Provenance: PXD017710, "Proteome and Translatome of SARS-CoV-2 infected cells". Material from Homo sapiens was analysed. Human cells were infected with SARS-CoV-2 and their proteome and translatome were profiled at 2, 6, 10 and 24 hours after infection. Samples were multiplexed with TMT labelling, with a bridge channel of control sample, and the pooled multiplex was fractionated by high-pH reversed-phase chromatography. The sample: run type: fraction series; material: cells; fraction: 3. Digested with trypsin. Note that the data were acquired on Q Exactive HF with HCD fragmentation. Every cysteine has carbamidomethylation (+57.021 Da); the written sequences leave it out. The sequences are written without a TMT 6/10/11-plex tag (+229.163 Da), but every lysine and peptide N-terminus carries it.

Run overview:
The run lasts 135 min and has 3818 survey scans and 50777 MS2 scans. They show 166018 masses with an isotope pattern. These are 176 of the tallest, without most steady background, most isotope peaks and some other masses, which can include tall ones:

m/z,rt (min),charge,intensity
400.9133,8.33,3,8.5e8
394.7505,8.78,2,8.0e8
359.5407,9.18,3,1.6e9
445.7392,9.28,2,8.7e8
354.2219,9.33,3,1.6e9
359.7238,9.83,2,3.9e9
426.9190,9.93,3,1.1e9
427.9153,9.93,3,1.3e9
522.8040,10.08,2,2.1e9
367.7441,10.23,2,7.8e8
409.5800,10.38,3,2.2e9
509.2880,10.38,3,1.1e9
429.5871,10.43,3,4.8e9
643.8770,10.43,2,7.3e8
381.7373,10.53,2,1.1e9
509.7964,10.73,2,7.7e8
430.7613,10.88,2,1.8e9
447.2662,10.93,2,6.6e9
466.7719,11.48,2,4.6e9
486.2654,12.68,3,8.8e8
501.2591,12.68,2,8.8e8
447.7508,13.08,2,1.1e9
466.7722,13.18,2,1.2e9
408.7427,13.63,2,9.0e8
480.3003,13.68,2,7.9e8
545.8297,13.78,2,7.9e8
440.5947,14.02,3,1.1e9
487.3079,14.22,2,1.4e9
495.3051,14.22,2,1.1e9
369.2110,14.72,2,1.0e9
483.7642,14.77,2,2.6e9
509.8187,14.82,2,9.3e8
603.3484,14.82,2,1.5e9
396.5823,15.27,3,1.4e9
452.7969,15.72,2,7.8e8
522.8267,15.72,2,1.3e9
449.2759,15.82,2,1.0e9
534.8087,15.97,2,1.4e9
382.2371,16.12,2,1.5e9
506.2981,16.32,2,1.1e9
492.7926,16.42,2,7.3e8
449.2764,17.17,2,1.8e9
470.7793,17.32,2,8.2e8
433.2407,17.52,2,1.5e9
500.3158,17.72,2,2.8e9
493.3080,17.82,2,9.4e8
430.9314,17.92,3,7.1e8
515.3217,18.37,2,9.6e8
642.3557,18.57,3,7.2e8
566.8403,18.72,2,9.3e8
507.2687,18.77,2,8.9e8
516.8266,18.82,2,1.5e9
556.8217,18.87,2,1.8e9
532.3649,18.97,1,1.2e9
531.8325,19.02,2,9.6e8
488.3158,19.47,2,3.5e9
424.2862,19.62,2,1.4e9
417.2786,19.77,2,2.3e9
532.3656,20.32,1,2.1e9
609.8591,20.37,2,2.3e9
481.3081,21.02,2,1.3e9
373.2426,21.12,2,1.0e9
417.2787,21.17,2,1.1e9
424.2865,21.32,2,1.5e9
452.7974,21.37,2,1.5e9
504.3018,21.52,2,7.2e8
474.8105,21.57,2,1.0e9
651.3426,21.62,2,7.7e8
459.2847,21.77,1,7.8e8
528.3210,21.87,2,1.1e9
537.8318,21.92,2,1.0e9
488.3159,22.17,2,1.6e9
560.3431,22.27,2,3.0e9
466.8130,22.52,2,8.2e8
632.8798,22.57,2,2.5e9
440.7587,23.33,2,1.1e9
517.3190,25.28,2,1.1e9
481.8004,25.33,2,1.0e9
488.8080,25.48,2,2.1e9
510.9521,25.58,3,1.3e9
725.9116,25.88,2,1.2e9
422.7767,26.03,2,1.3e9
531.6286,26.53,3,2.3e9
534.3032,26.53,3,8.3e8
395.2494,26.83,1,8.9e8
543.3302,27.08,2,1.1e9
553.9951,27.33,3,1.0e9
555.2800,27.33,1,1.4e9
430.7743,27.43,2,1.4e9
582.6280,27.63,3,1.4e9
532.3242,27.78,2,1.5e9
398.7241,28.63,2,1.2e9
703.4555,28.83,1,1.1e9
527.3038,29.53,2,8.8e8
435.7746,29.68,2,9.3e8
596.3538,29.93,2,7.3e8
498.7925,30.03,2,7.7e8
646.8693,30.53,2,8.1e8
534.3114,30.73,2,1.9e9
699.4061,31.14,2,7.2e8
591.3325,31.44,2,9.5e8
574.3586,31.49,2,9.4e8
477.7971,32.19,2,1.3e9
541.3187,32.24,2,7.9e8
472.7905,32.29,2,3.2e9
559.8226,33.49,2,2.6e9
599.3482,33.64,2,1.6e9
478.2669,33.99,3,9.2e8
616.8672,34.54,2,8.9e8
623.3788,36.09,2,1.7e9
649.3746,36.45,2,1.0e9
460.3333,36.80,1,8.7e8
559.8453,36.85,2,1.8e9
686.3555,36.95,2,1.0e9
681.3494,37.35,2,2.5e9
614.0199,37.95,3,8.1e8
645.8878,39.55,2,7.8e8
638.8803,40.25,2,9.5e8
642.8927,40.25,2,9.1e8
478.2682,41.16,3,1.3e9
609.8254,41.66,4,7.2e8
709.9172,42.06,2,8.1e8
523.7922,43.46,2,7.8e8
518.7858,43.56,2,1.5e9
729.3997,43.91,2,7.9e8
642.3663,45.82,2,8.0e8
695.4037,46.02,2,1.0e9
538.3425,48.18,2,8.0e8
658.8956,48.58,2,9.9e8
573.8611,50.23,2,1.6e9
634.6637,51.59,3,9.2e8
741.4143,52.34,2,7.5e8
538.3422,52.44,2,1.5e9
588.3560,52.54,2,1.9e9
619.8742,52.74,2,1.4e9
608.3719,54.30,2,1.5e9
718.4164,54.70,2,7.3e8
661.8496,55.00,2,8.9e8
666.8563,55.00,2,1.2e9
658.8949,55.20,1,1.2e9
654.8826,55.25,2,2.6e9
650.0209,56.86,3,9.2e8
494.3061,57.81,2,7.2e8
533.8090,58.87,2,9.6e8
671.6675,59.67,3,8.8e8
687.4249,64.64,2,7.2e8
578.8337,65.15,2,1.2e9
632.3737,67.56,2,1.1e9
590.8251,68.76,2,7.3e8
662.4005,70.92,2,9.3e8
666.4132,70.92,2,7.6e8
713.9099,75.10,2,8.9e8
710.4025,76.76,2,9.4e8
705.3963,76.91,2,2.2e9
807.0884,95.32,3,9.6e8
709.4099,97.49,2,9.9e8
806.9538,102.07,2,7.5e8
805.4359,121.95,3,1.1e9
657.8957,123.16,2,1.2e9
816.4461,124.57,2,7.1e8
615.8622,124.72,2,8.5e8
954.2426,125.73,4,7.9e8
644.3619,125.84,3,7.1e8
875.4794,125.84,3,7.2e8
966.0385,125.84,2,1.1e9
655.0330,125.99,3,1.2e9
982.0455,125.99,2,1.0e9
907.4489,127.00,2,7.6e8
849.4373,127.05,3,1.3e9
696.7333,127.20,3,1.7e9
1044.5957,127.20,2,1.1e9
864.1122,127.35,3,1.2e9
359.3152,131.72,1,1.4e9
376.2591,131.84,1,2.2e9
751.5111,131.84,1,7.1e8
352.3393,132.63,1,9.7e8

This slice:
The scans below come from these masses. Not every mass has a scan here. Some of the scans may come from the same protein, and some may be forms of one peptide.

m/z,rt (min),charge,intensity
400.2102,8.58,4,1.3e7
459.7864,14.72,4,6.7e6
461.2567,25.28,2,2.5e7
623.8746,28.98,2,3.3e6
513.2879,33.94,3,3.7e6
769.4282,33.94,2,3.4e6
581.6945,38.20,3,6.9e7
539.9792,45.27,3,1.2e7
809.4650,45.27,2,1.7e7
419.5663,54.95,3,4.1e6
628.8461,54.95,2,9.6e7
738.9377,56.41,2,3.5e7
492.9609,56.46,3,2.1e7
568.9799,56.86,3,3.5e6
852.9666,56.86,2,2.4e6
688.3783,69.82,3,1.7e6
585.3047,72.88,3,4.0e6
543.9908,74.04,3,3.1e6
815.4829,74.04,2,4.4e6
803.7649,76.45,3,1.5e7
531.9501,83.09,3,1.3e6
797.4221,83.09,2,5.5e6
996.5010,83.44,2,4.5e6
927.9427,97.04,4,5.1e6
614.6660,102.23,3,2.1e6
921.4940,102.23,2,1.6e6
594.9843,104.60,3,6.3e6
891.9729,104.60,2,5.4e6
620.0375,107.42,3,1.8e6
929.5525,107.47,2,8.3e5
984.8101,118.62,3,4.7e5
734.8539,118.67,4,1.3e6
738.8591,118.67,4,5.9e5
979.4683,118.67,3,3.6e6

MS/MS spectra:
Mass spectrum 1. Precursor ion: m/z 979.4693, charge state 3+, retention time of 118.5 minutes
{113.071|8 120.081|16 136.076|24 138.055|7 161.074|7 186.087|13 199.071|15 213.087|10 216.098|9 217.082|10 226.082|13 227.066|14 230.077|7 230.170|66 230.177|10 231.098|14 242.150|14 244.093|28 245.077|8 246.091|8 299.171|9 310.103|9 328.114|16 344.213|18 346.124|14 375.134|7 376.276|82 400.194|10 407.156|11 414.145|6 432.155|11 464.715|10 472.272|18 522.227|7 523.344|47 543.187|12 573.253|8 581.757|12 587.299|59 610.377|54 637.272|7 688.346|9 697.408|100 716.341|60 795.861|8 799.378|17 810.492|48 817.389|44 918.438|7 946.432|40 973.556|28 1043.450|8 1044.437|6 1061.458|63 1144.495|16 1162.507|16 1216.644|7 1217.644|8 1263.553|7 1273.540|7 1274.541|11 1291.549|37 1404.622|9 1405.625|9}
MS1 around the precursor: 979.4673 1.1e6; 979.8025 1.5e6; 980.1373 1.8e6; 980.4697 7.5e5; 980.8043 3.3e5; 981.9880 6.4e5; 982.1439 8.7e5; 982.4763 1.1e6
Peak identities:
mz,ion
376.276,y(1)+
523.344,y(2)+
610.377,y(3)+
697.408,y(4)+
810.492,y(5)+
973.556,y(6)+
1216.644,y(8)+
344.213,b(1)+
472.272,b(2)+
587.299,b(3)+
716.341,b(4)+
817.389,b(5)+
946.432,b(6)+
1061.458,b(7)+
1162.507,b(8)+
1291.549,b(9)+
1404.622,b(10)+
799.378,b(5)-H2O+
1043.450,b(7)-H2O+
1044.437,b(7)-NH3+
1144.495,b(8)-H2O+
1273.540,b(9)-H2O+
688.346,a(4)+
918.438,a(6)+
1263.553,a(9)+
186.087,internal-QG
199.071,internal-DT-H2O
213.087,internal-ET-H2O
216.098,internal-QD-CO
217.082,internal-DT
227.066,internal-DE-H2O
231.098,internal-ET
242.150,internal-LQ
244.093,internal-QD
245.077,internal-DE
246.091,internal-MN
299.171,internal-LQG
328.114,internal-DET-H2O
346.124,internal-DET
375.134,internal-MNE
407.156,internal-NEY
432.155,internal-GMNE
120.081,F immonium
136.076,Y immonium
230.170,cleaved tag
1217.644,y(8)+ iso1
1405.625,b(10)+ iso1
Interpretation: NQDETEDTELQGMNEYLSSFK - 99%
Source protein: Chromodomain-helicase-DNA-binding protein 4 (CHD4, Q14839)

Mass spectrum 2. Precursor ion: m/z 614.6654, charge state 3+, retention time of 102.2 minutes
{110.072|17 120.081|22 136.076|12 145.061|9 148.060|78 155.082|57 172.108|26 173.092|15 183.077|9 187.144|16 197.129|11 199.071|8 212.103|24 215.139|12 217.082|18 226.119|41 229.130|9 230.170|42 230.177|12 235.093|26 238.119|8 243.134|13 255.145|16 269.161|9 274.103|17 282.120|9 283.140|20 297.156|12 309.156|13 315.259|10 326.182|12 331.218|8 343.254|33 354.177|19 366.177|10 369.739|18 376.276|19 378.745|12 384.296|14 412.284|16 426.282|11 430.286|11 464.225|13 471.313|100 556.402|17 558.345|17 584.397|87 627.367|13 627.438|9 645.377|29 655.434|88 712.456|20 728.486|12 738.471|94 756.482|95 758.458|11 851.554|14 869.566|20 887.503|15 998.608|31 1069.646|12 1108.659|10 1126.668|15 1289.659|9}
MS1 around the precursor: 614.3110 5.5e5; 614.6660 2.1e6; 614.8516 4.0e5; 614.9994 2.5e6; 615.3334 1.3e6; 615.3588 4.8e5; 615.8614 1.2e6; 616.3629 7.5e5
Peak identities:
mz,ion
148.060,y(1)+
235.093,y(2)+
343.254,b(1)+
471.313,b(2)+
584.397,b(3)+
655.434,b(4)+
756.482,b(5)+
869.566,b(6)+
998.608,b(7)+
1069.646,b(8)+
1126.668,b(9)+
217.082,y(2)-H2O+
274.103,y(3)-H2O+
738.471,b(5)-H2O+
851.554,b(6)-H2O+
1108.659,b(9)-H2O+
315.259,a(1)+
556.402,a(3)+
627.438,a(4)+
728.486,a(5)+
145.061,internal-GS
155.082,internal-GP
173.092,internal-AT
187.144,internal-TL-CO
197.129,internal-TL-H2O
212.103,internal-GPG
215.139,internal-TL
226.119,internal-AGP
243.134,internal-LE
283.140,internal-AGPG
297.156,internal-PGAA
354.177,internal-PGAAG
230.170,cleaved tag
Interpretation: LQLATLEAGPGAAGAGSE - 99%
Source protein: Transmembrane protein 238 (TMEM238, C9JI98)

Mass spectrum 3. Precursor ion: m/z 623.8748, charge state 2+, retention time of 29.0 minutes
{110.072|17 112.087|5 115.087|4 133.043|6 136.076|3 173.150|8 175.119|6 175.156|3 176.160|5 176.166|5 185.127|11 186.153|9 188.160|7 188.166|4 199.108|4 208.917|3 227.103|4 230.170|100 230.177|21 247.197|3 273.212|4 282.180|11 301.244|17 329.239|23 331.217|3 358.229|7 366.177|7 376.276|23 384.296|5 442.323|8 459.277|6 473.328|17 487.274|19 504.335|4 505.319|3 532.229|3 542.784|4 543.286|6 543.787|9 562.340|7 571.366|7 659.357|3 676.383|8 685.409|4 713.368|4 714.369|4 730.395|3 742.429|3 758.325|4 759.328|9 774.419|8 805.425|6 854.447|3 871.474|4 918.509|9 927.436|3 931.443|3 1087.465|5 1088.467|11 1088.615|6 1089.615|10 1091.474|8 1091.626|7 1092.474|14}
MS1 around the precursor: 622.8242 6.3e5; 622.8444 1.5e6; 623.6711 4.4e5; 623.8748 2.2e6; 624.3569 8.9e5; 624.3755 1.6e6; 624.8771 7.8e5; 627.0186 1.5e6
Peak identities:
mz,ion
376.276,y(1)+
505.319,y(2)+
562.340,y(3)+
676.383,y(4)+
805.425,y(5)+
918.509,y(6)+
329.239,b(1)+
442.323,b(2)+
571.366,b(3)+
685.409,b(4)+
742.429,b(5)+
871.474,b(6)+
659.357,y(4)-NH3+
854.447,b(6)-NH3+
301.244,a(1)+
230.170,cleaved tag
Interpretation: VIENGEK - 99%
Source protein: Rho GTPase-activating protein 12 (ARHGAP12, Q8IWW6)

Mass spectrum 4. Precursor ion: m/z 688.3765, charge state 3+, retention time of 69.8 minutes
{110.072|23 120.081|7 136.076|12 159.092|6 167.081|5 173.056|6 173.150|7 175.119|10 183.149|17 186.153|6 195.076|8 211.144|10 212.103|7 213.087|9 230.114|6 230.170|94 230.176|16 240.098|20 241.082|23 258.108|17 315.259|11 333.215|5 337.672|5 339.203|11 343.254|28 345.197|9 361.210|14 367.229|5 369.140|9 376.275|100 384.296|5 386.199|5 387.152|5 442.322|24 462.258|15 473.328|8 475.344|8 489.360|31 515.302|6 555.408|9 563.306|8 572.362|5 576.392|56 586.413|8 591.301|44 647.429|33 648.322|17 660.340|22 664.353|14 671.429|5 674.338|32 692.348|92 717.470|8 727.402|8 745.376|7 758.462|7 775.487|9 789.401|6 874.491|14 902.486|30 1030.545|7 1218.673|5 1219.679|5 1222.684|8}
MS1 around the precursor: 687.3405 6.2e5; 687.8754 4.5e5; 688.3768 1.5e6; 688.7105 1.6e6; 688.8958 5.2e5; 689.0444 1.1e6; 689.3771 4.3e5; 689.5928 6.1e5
Peak identities:
mz,ion
376.275,y(1)+
489.360,y(2)+
576.392,y(3)+
647.429,y(4)+
775.487,y(5)+
361.210,b(1)+
462.258,b(2)+
591.301,b(3)+
692.348,b(4)+
789.401,b(5)+
902.486,b(6)+
1030.545,b(7)+
758.462,y(5)-NH3+
674.338,b(4)-H2O+
333.215,a(1)+
563.306,a(3)+
664.353,a(4)+
874.491,a(6)+
183.149,internal-PI-CO
211.144,internal-PI
230.114,internal-QE-CO
240.098,internal-QE-H2O
258.108,internal-QE
339.203,internal-PIQ
369.140,internal-QEE-H2O
387.152,internal-QEE
230.170,cleaved tag
Interpretation: MTETPIQEEQASIK - 99%
Source protein: Ran-binding protein 10 (RANBP10, Q6VN20)

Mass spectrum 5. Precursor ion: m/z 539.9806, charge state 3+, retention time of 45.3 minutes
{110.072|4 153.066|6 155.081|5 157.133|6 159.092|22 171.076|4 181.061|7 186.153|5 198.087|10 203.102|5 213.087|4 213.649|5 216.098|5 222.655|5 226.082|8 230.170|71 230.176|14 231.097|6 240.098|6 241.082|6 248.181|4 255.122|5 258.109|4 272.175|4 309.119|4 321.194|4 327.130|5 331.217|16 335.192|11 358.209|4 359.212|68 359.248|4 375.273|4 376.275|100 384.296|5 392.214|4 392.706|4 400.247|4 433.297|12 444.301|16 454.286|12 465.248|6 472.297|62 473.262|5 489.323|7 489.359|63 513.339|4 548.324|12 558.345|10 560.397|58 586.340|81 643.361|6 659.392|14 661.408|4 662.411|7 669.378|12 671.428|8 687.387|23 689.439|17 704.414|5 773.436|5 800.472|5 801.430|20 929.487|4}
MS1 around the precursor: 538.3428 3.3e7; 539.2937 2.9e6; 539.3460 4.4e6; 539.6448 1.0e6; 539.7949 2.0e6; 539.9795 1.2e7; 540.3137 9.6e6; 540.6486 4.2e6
Peak identities:
mz,ion
376.275,y(1)+
489.359,y(2)+
560.397,y(3)+
689.439,y(4)+
359.212,b(1)+
472.297,b(2)+
586.340,b(3)+
687.387,b(4)+
801.430,b(5)+
929.487,b(6)+
359.248,y(1)-NH3+
671.428,y(4)-H2O+
800.472,y(5)-NH3+
400.247,y(5)-H2O++
454.286,b(2)-H2O+
669.378,b(4)-H2O+
331.217,a(1)+
444.301,a(2)+
558.345,a(3)+
659.392,a(4)+
773.436,a(5)+
198.087,internal-NT-H2O
216.098,internal-NT
240.098,internal-QE-H2O
258.109,internal-QE
230.170,cleaved tag
Interpretation: EINTNQEALK - 99%
Source protein: V-type proton ATPase 116 kDa subunit a 1 (ATP6V0A1, Q93050)

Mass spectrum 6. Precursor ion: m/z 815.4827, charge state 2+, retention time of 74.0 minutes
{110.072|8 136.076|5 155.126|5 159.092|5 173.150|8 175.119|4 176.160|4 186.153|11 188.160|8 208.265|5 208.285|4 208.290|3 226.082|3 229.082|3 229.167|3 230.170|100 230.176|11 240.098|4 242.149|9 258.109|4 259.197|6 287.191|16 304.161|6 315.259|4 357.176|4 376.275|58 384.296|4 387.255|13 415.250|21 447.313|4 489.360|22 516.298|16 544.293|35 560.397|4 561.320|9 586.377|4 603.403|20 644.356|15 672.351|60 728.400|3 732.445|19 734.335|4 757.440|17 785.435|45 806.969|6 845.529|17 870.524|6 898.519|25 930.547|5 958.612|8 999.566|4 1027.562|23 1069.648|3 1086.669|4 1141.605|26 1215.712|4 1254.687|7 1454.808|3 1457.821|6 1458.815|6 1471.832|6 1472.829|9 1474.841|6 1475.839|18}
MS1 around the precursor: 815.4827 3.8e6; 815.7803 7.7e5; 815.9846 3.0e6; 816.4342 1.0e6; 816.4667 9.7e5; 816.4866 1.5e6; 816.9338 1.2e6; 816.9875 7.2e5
Peak identities:
mz,ion
376.275,y(1)+
489.360,y(2)+
603.403,y(3)+
732.445,y(4)+
845.529,y(5)+
958.612,y(6)+
1086.669,y(7)+
1215.712,y(8)+
287.191,b(1)+
415.250,b(2)+
544.293,b(3)+
672.351,b(4)+
785.435,b(5)+
898.519,b(6)+
1027.562,b(7)+
1141.605,b(8)+
1254.687,b(9)+
586.377,y(3)-NH3+
1069.648,y(7)-NH3+
259.197,a(1)+
387.255,a(2)+
516.298,a(3)+
644.356,a(4)+
757.440,a(5)+
870.524,a(6)+
999.566,a(7)+
806.969,prec-NH3++
240.098,internal-QE-H2O
242.149,internal-QL
258.109,internal-QE
357.176,internal-LEN
230.170,cleaved tag
Interpretation: GQEQLLENIK - 99%
Source protein: Heat shock factor protein 1 (HSF1, Q00613)

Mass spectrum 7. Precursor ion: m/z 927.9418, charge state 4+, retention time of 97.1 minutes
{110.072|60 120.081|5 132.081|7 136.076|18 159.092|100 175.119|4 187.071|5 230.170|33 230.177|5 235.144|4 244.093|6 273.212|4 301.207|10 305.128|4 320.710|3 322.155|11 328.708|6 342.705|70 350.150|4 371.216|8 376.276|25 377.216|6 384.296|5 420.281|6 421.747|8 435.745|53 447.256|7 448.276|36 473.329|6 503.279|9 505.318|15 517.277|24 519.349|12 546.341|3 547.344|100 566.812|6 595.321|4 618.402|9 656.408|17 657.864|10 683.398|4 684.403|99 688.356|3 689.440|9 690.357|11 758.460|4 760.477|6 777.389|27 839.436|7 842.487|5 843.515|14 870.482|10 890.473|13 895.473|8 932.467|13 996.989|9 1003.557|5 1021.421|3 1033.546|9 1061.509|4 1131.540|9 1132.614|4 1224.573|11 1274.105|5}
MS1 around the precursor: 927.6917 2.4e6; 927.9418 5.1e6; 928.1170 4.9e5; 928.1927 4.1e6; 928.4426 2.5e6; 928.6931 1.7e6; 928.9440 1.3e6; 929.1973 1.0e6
Peak identities: none
Interpretation: no peptide assigned
Several fragments fit a peptide of similar m/z: AFVHWYVGEGM[Oxidation]EEGEFSEAREDM[Oxidation]AALEK [z=4] - y(1)+ 376.276, b(2)+ 448.276, y(2)+ 505.318, b(3)+ 547.344, y(3)+ 618.402, b(4)+ 684.403, y(4)+ 689.440, y(5)+ 760.477, b(5)+ 870.482, b(6)+ 1033.546, b(7)+ 1132.614

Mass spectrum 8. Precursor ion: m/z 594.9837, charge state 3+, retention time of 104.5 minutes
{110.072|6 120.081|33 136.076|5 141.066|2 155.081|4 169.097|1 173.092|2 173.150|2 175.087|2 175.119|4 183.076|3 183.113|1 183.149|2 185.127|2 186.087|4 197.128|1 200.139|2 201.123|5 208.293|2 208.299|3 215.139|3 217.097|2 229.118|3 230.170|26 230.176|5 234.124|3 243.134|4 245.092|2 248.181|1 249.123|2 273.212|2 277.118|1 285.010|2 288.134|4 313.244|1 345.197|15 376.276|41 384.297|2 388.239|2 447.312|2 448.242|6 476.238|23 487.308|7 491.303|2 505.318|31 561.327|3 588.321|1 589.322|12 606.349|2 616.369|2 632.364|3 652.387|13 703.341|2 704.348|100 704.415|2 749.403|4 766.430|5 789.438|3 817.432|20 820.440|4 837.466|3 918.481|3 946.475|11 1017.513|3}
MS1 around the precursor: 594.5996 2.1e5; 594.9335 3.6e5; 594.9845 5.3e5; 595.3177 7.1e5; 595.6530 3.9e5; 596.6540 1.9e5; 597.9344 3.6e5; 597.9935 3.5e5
Peak identities:
mz,ion
376.276,y(1)+
505.318,y(2)+
652.387,y(3)+
766.430,y(4)+
837.466,y(5)+
345.197,b(1)+
476.238,b(2)+
589.322,b(3)+
704.348,b(4)+
817.432,b(5)+
946.475,b(6)+
1017.513,b(7)+
487.308,y(2)-H2O+
749.403,y(4)-NH3+
820.440,y(5)-NH3+
448.242,a(2)+
561.327,a(3)+
789.438,a(5)+
918.481,a(6)+
186.087,internal-AN
201.123,internal-ID-CO
215.139,internal-LE-CO
229.118,internal-ID
243.134,internal-LE
249.123,internal-FE-CO
277.118,internal-FE
120.081,F immonium
230.170,cleaved tag
Interpretation: DMIDLEANFEK - 99%
Source protein: V-type proton ATPase 116 kDa subunit a 1 (ATP6V0A1, Q93050)

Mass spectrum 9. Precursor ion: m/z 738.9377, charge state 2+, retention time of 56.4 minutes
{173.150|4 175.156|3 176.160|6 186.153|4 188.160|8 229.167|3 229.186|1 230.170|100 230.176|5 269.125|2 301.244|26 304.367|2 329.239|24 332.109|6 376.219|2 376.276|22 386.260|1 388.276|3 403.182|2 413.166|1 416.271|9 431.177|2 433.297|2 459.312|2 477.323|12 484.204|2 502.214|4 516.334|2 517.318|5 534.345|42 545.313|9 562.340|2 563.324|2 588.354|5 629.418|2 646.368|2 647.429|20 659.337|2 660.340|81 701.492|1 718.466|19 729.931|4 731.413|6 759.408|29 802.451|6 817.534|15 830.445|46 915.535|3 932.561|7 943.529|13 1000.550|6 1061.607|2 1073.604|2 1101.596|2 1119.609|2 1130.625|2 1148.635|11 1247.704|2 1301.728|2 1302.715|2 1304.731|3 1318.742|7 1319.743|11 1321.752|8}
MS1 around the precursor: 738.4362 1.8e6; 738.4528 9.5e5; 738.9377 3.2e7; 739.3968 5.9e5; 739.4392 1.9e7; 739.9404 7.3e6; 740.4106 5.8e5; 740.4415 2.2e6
Peak identities:
mz,ion
376.276,y(1)+
477.323,y(2)+
534.345,y(3)+
647.429,y(4)+
718.466,y(5)+
817.534,y(6)+
932.561,y(7)+
1061.607,y(8)+
1148.635,y(9)+
329.239,b(1)+
416.271,b(2)+
545.313,b(3)+
660.340,b(4)+
759.408,b(5)+
830.445,b(6)+
943.529,b(7)+
1000.550,b(8)+
1101.596,b(9)+
459.312,y(2)-H2O+
516.334,y(3)-H2O+
629.418,y(4)-H2O+
915.535,y(7)-NH3+
1130.625,y(9)-H2O+
301.244,a(1)+
388.276,a(2)+
517.318,a(3)+
731.413,a(5)+
802.451,a(6)+
1073.604,a(9)+
729.931,prec-H2O++
332.109,internal-SED
431.177,internal-SEDV
230.170,cleaved tag
Interpretation: VSEDVAIGTK - 99%
Source protein: Cadherin-17 (CDH17, Q12864)

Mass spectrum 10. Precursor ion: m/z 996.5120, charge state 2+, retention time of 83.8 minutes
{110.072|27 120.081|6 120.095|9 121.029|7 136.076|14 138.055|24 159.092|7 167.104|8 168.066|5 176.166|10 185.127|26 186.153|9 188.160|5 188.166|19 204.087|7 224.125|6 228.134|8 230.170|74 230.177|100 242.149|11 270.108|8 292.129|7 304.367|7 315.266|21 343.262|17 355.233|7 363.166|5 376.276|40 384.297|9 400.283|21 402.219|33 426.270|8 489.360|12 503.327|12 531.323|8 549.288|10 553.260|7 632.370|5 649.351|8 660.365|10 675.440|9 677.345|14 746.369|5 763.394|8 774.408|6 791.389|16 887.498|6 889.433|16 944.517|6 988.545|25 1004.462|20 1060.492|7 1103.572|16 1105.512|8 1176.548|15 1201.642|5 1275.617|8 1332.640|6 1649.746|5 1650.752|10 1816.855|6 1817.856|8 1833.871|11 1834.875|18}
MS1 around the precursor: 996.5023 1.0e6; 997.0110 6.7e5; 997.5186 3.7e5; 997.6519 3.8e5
Peak identities:
mz,ion
376.276,y(1)+
489.360,y(2)+
675.440,y(3)+
1201.642,y(8)+
402.219,b(2)+
549.288,b(3)+
677.345,b(4)+
791.389,b(5)+
1060.492,b(8)+
649.351,a(4)+
763.394,a(5)+
120.081,F immonium
159.092,W immonium
230.170,cleaved tag
Interpretation: GDFQNPGDQEWLK - 99%
Source protein: a variant or close relative of Rho GTPase-activating protein 12 (ARHGAP12, Q8IWW6)

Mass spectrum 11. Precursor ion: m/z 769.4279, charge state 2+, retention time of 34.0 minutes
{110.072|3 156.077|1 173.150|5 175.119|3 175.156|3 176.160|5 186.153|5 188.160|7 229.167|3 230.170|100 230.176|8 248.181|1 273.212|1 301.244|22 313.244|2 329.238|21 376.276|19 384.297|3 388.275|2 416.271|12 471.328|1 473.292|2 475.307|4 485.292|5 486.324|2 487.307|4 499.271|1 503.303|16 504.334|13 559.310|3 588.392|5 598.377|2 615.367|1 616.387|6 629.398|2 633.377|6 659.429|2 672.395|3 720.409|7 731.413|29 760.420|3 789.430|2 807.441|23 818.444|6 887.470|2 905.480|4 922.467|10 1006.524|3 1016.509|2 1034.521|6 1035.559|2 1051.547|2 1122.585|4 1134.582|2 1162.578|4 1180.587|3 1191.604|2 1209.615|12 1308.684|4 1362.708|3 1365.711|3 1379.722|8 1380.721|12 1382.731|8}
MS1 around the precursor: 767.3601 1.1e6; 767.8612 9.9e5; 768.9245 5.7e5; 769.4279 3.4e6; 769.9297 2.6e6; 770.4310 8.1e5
Peak identities:
mz,ion
376.276,y(1)+
504.334,y(2)+
633.377,y(3)+
720.409,y(4)+
807.441,y(5)+
922.467,y(6)+
1035.559,y(7)+
1122.585,y(8)+
1209.615,y(9)+
329.238,b(1)+
416.271,b(2)+
503.303,b(3)+
616.387,b(4)+
731.413,b(5)+
818.444,b(6)+
905.480,b(7)+
1034.521,b(8)+
1162.578,b(9)+
486.324,y(2)-H2O+
487.307,y(2)-NH3+
615.367,y(3)-H2O+
789.430,y(5)-H2O+
1191.604,y(9)-H2O+
485.292,b(3)-H2O+
598.377,b(4)-H2O+
887.470,b(7)-H2O+
1016.509,b(8)-H2O+
301.244,a(1)+
388.275,a(2)+
475.307,a(3)+
588.392,a(4)+
1006.524,a(8)+
1134.582,a(9)+
760.420,prec-H2O++
230.170,cleaved tag
Interpretation: VSSIDSSEQK - 99%
Source protein: Rho GTPase-activating protein 12 (ARHGAP12, Q8IWW6)

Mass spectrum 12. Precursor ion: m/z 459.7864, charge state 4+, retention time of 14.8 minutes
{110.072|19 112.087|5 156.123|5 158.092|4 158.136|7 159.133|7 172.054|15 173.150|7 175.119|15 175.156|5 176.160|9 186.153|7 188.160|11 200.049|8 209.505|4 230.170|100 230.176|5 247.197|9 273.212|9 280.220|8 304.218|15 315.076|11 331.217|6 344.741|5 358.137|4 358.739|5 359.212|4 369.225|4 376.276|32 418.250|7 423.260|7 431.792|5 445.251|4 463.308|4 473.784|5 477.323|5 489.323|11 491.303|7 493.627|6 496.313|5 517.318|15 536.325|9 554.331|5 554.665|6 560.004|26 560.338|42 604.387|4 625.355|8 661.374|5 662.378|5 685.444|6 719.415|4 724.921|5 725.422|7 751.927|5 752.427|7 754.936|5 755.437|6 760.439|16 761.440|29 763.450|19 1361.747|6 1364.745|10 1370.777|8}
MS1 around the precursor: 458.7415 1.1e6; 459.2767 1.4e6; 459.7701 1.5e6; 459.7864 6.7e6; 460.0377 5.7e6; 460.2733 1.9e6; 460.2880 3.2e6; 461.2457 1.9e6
Peak identities:
mz,ion
376.276,y(1)+
431.792,y(3)++
496.313,y(4)++
359.212,b(1)+
358.739,b(2)++
423.260,b(3)++
230.170,cleaved tag
Interpretation: EKEEKEK - 60%; else KEEEEKK - 10%
The evidence is split between these peptides.

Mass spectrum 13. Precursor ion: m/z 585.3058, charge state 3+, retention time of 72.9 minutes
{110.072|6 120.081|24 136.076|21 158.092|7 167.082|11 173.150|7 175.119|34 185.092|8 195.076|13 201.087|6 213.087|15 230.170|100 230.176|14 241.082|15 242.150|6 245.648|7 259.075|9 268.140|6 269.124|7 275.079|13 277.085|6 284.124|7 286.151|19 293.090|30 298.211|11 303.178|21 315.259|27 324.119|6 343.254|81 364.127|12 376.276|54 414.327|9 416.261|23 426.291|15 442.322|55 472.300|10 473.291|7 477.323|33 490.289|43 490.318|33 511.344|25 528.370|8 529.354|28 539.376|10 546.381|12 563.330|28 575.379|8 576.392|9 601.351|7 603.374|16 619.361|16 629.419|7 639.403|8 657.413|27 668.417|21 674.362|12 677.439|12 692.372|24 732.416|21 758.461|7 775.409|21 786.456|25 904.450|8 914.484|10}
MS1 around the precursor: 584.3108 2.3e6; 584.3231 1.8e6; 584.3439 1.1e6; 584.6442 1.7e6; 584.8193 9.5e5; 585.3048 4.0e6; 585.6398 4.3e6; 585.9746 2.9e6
Peak identities:
mz,ion
175.119,y(1)+
303.178,y(2)+
416.261,y(3)+
563.330,y(4)+
692.372,y(5)+
343.254,b(1)+
442.322,b(2)+
529.354,b(3)+
657.413,b(4)+
786.456,b(5)+
158.092,y(1)-NH3+
286.151,y(2)-NH3+
674.362,y(5)-H2O+
775.409,y(6)-CH4SO+
904.450,y(7)-CH4SO+
511.344,b(3)-H2O+
639.403,b(4)-H2O+
315.259,a(1)+
414.327,a(2)+
629.419,a(4)+
758.461,a(5)+
120.081,F immonium
230.170,cleaved tag
Interpretation: LVSQEEM[Oxidation]EFIQR - 99%
Source protein: Alpha-ketoglutarate dehydrogenase component 4 (KGD4, P82909)

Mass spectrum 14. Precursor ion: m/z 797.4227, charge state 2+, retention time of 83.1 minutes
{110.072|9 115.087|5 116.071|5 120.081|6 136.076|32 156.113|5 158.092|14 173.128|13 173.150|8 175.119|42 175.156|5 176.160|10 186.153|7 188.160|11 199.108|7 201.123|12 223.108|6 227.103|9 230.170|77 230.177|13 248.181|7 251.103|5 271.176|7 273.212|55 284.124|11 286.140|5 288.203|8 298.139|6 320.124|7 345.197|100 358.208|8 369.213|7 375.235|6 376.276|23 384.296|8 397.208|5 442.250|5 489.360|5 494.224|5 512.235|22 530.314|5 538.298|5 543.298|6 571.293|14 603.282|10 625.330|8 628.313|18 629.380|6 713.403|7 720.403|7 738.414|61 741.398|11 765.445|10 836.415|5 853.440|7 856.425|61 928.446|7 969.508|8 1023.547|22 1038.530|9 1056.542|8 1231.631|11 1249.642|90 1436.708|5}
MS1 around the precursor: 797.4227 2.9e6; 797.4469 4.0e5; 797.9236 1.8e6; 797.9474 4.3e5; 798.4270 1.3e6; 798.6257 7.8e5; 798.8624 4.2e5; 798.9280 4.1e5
Peak identities:
mz,ion
175.119,y(1)+
288.203,y(2)+
375.235,y(3)+
538.298,y(4)+
625.330,y(5)+
738.414,y(6)+
853.440,y(7)+
1023.547,y(9)+
1249.642,y(11)+
345.197,b(1)+
442.250,b(2)+
571.293,b(3)+
628.313,b(4)+
741.398,b(5)+
856.425,b(6)+
969.508,b(7)+
1056.542,b(8)+
158.092,y(1)-NH3+
271.176,y(2)-NH3+
358.208,y(3)-NH3+
720.403,y(6)-H2O+
836.415,y(7)-NH3+
1231.631,y(11)-H2O+
1038.530,b(8)-H2O+
543.298,a(3)+
713.403,a(5)+
173.128,internal-IS-CO
199.108,internal-PE-CO
201.123,internal-IS
223.108,internal-SY-CO
227.103,internal-PE
251.103,internal-SY
284.124,internal-PEG
286.140,internal-GLD
397.208,internal-PEGL
512.235,internal-PEGLD
136.076,Y immonium
230.170,cleaved tag
Interpretation: DPEGLDISYSLR - 99%
Source protein: Cadherin-17 (CDH17, Q12864)

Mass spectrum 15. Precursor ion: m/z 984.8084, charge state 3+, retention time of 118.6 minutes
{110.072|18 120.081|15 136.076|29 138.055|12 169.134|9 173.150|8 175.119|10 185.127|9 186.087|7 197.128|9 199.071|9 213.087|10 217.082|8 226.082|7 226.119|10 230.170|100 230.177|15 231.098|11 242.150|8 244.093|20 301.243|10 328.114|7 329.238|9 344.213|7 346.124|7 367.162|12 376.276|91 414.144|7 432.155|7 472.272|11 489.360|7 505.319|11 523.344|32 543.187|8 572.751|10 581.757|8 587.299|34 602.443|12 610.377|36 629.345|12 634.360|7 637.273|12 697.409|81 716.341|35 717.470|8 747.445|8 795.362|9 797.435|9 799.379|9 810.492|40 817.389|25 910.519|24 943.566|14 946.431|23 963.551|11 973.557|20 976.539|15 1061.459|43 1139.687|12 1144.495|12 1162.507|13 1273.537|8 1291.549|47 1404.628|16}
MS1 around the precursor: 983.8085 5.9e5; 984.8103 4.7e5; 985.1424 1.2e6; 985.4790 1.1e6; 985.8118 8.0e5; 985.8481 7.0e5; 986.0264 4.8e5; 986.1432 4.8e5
Compared with scan 1, this peptide measures about 16.02 Da heavier. Recurring here: that scan's b(9)+, b(10)+, y(1)+, y(2)+, y(3)+, y(4)+, y(5)+ and y(6)+.
Peak identities:
mz,ion
376.276,y(1)+
523.344,y(2)+
610.377,y(3)+
697.409,y(4)+
810.492,y(5)+
973.557,y(6)+
344.213,b(1)+
472.272,b(2)+
587.299,b(3)+
716.341,b(4)+
817.389,b(5)+
946.431,b(6)+
1061.459,b(7)+
1162.507,b(8)+
1291.549,b(9)+
1404.628,b(10)+
799.379,b(5)-H2O+
1144.495,b(8)-H2O+
1273.537,b(9)-H2O+
186.087,internal-QG
199.071,internal-DT-H2O
213.087,internal-ET-H2O
217.082,internal-DT
231.098,internal-ET
242.150,internal-LQ
244.093,internal-QD
328.114,internal-DET-H2O
346.124,internal-DET
120.081,F immonium
136.076,Y immonium
230.170,cleaved tag
Interpretation: NQDETEDTELQGM[Oxidation]NEYLSSFK - 90%
Source protein: Chromodomain-helicase-DNA-binding protein 4 (CHD4, Q14839)

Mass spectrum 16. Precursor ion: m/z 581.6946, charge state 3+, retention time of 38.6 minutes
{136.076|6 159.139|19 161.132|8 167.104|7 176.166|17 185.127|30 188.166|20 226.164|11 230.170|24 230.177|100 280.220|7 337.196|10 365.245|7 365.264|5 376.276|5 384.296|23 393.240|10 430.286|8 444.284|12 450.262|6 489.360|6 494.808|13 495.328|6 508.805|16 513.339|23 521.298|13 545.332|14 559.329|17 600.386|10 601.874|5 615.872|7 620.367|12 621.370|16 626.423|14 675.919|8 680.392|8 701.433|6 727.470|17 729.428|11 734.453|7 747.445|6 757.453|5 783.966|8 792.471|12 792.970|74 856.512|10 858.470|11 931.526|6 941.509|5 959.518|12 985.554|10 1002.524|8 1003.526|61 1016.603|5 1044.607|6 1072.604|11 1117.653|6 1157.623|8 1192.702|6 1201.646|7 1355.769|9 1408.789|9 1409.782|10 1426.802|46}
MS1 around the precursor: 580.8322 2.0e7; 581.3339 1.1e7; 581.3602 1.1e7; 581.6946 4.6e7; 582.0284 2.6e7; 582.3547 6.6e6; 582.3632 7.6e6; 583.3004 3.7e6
Peak identities:
mz,ion
376.276,y(1)+
513.339,y(2)+
626.423,y(3)+
1117.653,b(5)+
559.329,b(5)++
615.872,b(6)++
230.170,cleaved tag
Interpretation: KDMQRLHK - 25%
Source protein: EF-hand calcium-binding domain-containing protein 4B (CRACR2A, Q9BSW2), if the peptide is right

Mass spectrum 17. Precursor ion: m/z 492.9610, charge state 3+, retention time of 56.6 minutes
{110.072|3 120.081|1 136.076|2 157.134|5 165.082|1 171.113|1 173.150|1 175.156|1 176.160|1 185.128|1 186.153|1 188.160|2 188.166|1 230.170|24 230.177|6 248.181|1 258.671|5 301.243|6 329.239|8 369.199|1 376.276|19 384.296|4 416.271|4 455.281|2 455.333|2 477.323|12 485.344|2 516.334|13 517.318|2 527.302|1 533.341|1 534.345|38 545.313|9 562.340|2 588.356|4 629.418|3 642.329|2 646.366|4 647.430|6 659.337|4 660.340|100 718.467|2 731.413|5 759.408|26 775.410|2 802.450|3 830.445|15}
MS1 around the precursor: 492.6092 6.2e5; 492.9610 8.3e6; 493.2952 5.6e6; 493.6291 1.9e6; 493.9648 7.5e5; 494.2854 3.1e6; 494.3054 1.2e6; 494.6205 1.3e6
The same neutral mass as scan 9, at another charge and at about the same time. Recurring here: scan 9's b(4)+, b(5)+, b(6)+, y(1)+, y(2)+, y(3)+, y(4)+ and y(5)+.
Peak identities:
mz,ion
376.276,y(1)+
477.323,y(2)+
534.345,y(3)+
647.430,y(4)+
718.467,y(5)+
329.239,b(1)+
416.271,b(2)+
545.313,b(3)+
660.340,b(4)+
759.408,b(5)+
830.445,b(6)+
516.334,y(3)-H2O+
258.671,y(3)-H2O++
629.418,y(4)-H2O+
527.302,b(3)-H2O+
642.329,b(4)-H2O+
301.243,a(1)+
517.318,a(3)+
731.413,a(5)+
802.450,a(6)+
157.134,internal-AI-CO
171.113,internal-VA
185.128,internal-AI
230.170,cleaved tag
Interpretation: VSEDVAIGTK - 99%
Source protein: Cadherin-17 (CDH17, Q12864)

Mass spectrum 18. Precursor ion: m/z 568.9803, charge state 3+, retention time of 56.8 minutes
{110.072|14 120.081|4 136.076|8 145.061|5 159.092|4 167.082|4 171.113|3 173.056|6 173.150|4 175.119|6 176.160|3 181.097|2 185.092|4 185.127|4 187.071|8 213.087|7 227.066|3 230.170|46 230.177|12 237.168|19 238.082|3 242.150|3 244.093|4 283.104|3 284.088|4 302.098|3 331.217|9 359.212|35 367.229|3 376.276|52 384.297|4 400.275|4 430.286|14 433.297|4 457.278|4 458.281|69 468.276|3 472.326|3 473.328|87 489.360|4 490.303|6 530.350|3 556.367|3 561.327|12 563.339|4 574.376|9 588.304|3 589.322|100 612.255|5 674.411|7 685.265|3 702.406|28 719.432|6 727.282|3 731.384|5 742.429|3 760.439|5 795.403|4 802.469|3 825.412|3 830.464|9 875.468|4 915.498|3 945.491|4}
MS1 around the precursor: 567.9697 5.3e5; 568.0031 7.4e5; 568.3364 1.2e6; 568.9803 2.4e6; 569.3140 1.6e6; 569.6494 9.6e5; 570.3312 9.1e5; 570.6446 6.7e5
Peak identities:
mz,ion
376.276,y(1)+
473.328,y(2)+
237.168,y(2)++
574.376,y(3)+
760.439,y(5)+
875.468,y(6)+
359.212,b(1)+
458.281,b(2)+
589.322,b(3)+
702.406,b(4)+
830.464,b(5)+
945.491,b(6)+
556.367,y(3)-H2O+
742.429,y(5)-H2O+
331.217,a(1)+
430.286,a(2)+
561.327,a(3)+
674.411,a(4)+
802.469,a(5)+
145.061,internal-N[Deamidated]G-CO
173.056,internal-N[Deamidated]G
187.071,internal-GE
242.150,internal-LQ
244.093,internal-QN[Deamidated]
284.088,internal-N[Deamidated]GE-H2O
302.098,internal-N[Deamidated]GE
230.170,cleaved tag
Interpretation: EVMLQN[Deamidated]GETPK - 99%
Source protein: Chromodomain-helicase-DNA-binding protein 4 (CHD4, Q14839)

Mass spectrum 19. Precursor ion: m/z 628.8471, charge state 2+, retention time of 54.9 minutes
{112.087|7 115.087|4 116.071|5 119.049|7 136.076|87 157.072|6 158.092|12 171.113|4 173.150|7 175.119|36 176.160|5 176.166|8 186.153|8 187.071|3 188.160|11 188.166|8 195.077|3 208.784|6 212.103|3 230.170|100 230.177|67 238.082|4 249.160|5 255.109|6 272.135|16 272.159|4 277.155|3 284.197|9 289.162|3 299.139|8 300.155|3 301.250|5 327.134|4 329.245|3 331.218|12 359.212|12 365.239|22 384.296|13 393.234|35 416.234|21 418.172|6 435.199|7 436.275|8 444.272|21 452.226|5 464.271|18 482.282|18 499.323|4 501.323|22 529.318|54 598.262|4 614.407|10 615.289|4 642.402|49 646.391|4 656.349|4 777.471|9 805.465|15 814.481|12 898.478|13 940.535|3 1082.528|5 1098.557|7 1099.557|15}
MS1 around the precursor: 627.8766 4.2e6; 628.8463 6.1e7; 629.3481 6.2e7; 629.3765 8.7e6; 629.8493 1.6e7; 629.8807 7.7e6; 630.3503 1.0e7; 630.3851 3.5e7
Peak identities:
mz,ion
175.119,y(1)+
289.162,y(2)+
452.226,y(3)+
615.289,y(4)+
898.478,y(7)+
359.212,b(1)+
416.234,b(2)+
529.318,b(3)+
642.402,b(4)+
805.465,b(5)+
158.092,y(1)-NH3+
272.135,y(2)-NH3+
435.199,y(3)-NH3+
598.262,y(4)-NH3+
331.218,a(1)+
501.323,a(3)+
614.407,a(4)+
777.471,a(5)+
171.113,internal-GL
249.160,internal-LY-CO
277.155,internal-LY
284.197,internal-GLL
299.139,internal-YY-CO
327.134,internal-YY
112.087,R-NH3 immonium
136.076,Y immonium
230.170,cleaved tag
Interpretation: EGLLYYNR - 99%
Source protein: Cadherin-17 (CDH17, Q12864)

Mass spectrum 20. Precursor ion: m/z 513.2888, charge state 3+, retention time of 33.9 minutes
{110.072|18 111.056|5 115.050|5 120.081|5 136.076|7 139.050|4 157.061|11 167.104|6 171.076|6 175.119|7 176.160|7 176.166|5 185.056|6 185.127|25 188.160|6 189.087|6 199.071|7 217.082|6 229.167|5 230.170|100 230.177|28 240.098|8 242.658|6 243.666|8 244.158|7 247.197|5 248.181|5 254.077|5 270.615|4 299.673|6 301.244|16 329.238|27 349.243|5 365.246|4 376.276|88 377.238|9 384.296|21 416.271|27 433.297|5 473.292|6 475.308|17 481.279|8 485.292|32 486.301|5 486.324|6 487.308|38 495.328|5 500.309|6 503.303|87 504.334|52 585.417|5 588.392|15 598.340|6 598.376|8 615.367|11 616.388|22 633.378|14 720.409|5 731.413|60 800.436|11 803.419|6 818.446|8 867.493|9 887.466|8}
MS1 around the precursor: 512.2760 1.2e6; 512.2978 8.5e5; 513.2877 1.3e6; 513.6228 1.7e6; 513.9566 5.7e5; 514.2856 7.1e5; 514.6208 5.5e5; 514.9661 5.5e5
The same neutral mass as scan 11, at another charge and at about the same time. Shared peaks include scan 11's b(3)+, b(4)+, b(5)+, b(6)+, y(1)+, y(2)+, y(3)+ and y(4)+.
Peak identities:
mz,ion
376.276,y(1)+
504.334,y(2)+
633.378,y(3)+
720.409,y(4)+
329.238,b(1)+
416.271,b(2)+
503.303,b(3)+
616.388,b(4)+
731.413,b(5)+
818.446,b(6)+
486.324,y(2)-H2O+
487.308,y(2)-NH3+
244.158,y(2)-NH3++
615.367,y(3)-H2O+
485.292,b(3)-H2O+
598.376,b(4)-H2O+
800.436,b(6)-H2O+
887.466,b(7)-H2O+
301.244,a(1)+
475.308,a(3)+
588.392,a(4)+
189.087,internal-SE-CO
199.071,internal-SE-H2O
217.082,internal-SE
230.170,cleaved tag
Interpretation: VSSIDSSEQK - 99%
Source protein: Rho GTPase-activating protein 12 (ARHGAP12, Q8IWW6)

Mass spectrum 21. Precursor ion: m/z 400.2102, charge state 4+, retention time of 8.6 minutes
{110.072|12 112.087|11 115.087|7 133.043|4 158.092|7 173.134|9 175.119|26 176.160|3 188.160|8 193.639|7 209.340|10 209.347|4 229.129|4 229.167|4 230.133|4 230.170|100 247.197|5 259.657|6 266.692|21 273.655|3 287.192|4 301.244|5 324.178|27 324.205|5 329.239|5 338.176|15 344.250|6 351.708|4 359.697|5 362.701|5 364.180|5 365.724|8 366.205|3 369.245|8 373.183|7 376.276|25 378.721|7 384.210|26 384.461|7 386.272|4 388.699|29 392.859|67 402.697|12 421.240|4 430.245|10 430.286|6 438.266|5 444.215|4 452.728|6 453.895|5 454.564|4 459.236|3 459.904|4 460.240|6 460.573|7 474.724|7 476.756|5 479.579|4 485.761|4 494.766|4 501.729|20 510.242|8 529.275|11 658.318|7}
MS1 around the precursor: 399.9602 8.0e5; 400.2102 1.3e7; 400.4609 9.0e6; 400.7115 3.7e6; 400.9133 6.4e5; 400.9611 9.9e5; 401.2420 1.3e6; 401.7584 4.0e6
Peak identities:
mz,ion
376.276,y(1)+
266.692,y(2)++
324.205,y(3)++
386.272,b(1)+
193.639,b(1)++
273.655,b(2)++
338.176,b(3)++
402.697,b(4)++
529.275,b(2)-NH3+
658.318,b(3)-NH3+
384.210,prec-CH4SO++++
112.087,R-NH3 immonium
133.043,C(cam) immonium
230.170,cleaved tag
384.461,prec-CH4SO++++ iso1
Interpretation: RCEEM[Oxidation]DRK - 99%
Source protein: V-type proton ATPase 116 kDa subunit a 1 (ATP6V0A1, Q93050)

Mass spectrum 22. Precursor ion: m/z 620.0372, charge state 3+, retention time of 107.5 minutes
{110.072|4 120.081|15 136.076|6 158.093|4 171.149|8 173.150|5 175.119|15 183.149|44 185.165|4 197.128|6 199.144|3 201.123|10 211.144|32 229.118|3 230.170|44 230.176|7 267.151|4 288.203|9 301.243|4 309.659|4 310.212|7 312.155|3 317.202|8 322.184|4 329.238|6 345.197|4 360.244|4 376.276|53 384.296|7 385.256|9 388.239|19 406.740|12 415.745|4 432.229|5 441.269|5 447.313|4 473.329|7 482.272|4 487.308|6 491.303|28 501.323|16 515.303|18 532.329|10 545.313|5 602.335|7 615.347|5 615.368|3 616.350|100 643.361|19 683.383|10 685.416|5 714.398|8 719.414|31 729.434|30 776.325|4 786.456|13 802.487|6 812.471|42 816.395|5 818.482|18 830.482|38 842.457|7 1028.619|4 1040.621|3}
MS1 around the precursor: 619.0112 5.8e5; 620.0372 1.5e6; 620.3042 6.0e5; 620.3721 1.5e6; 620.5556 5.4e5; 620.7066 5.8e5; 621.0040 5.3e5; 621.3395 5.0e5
Peak identities:
mz,ion
376.276,y(1)+
491.303,y(2)+
719.414,y(4)+
818.482,y(5)+
1028.619,y(7)+
317.202,b(1)+
388.239,b(2)+
501.323,b(3)+
616.350,b(4)+
729.434,b(5)+
830.482,b(6)+
1040.621,b(8)+
602.335,y(3)-H2O+
812.471,b(6)-H2O+
360.244,a(2)+
473.329,a(3)+
802.487,a(6)+
171.149,internal-VV-CO
183.149,internal-PI-CO
199.144,internal-VV
201.123,internal-ID-CO
211.144,internal-PI
229.118,internal-ID
310.212,internal-PIV
441.269,internal-IVVE
230.170,cleaved tag
Interpretation: SAIDLTPIVVEDK - 99%
Source protein: Chromodomain-helicase-DNA-binding protein 4 (CHD4, Q14839)

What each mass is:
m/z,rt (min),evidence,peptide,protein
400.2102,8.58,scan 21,RCEEM[Oxidation]DRK,ATP6V0A1
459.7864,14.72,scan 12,EKEEKEK (uncertain),-
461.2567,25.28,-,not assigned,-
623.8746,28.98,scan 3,VIENGEK,ARHGAP12
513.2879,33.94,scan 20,VSSIDSSEQK,ARHGAP12
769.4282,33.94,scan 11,VSSIDSSEQK,ARHGAP12
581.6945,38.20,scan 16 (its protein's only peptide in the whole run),KDMQRLHK (only a guess),"CRACR2A, if the peptide is right (rests on one peptide)"
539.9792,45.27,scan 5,EINTNQEALK,ATP6V0A1
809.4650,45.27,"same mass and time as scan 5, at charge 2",EINTNQEALK,ATP6V0A1
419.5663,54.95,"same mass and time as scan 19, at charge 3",EGLLYYNR,CDH17
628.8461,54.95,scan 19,EGLLYYNR,CDH17
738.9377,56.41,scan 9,VSEDVAIGTK,CDH17
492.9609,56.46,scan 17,VSEDVAIGTK,CDH17
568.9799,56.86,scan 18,EVMLQN[Deamidated]GETPK,CHD4
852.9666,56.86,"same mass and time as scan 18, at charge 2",EVMLQN[Deamidated]GETPK,CHD4
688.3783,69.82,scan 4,MTETPIQEEQASIK,RANBP10
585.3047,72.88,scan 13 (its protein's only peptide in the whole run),LVSQEEM[Oxidation]EFIQR,KGD4 (rests on one peptide)
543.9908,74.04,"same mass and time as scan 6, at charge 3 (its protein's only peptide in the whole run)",GQEQLLENIK,HSF1 (rests on one peptide)
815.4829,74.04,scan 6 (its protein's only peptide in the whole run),GQEQLLENIK,HSF1 (rests on one peptide)
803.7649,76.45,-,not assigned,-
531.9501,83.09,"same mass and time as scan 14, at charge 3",DPEGLDISYSLR,CDH17
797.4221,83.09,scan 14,DPEGLDISYSLR,CDH17
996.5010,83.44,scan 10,GDFQNPGDQEWLK,a variant or close relative of ARHGAP12
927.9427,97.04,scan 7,not assigned,-
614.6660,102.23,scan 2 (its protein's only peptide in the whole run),LQLATLEAGPGAAGAGSE,TMEM238 (rests on one peptide)
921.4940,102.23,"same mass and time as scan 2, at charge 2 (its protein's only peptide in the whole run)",LQLATLEAGPGAAGAGSE,TMEM238 (rests on one peptide)
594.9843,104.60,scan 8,DMIDLEANFEK,ATP6V0A1
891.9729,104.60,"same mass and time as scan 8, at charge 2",DMIDLEANFEK,ATP6V0A1
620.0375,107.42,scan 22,SAIDLTPIVVEDK,CHD4
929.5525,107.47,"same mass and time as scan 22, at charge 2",SAIDLTPIVVEDK,CHD4
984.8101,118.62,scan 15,NQDETEDTELQGM[Oxidation]NEYLSSFK,CHD4
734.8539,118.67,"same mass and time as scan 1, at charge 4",NQDETEDTELQGMNEYLSSFK,CHD4
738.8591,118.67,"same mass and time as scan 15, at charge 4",NQDETEDTELQGM[Oxidation]NEYLSSFK,CHD4
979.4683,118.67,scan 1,NQDETEDTELQGMNEYLSSFK,CHD4

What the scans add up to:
- Scans 1, 15, 18 and 22: 3 peptides of Chromodomain-helicase-DNA-binding protein 4 (CHD4, Q14839). These scans cover residues 1261-1281, 1648-1660 and 1671-1681 of its 1912 residues.
- Scans 3, 10, 11 and 20: 3 peptides of Rho GTPase-activating protein 12 (ARHGAP12, Q8IWW6) or of its close relatives.
- Scans 5, 8 and 21: 3 peptides of V-type proton ATPase 116 kDa subunit a 1 (ATP6V0A1, Q93050). These scans cover residues 57-64, 93-103 and 110-119 of its 837 residues.
- Scans 9, 14, 17 and 19: 3 peptides of Cadherin-17 (CDH17, Q12864). These scans cover residues 75-82, 575-584 and 592-603 of its 832 residues.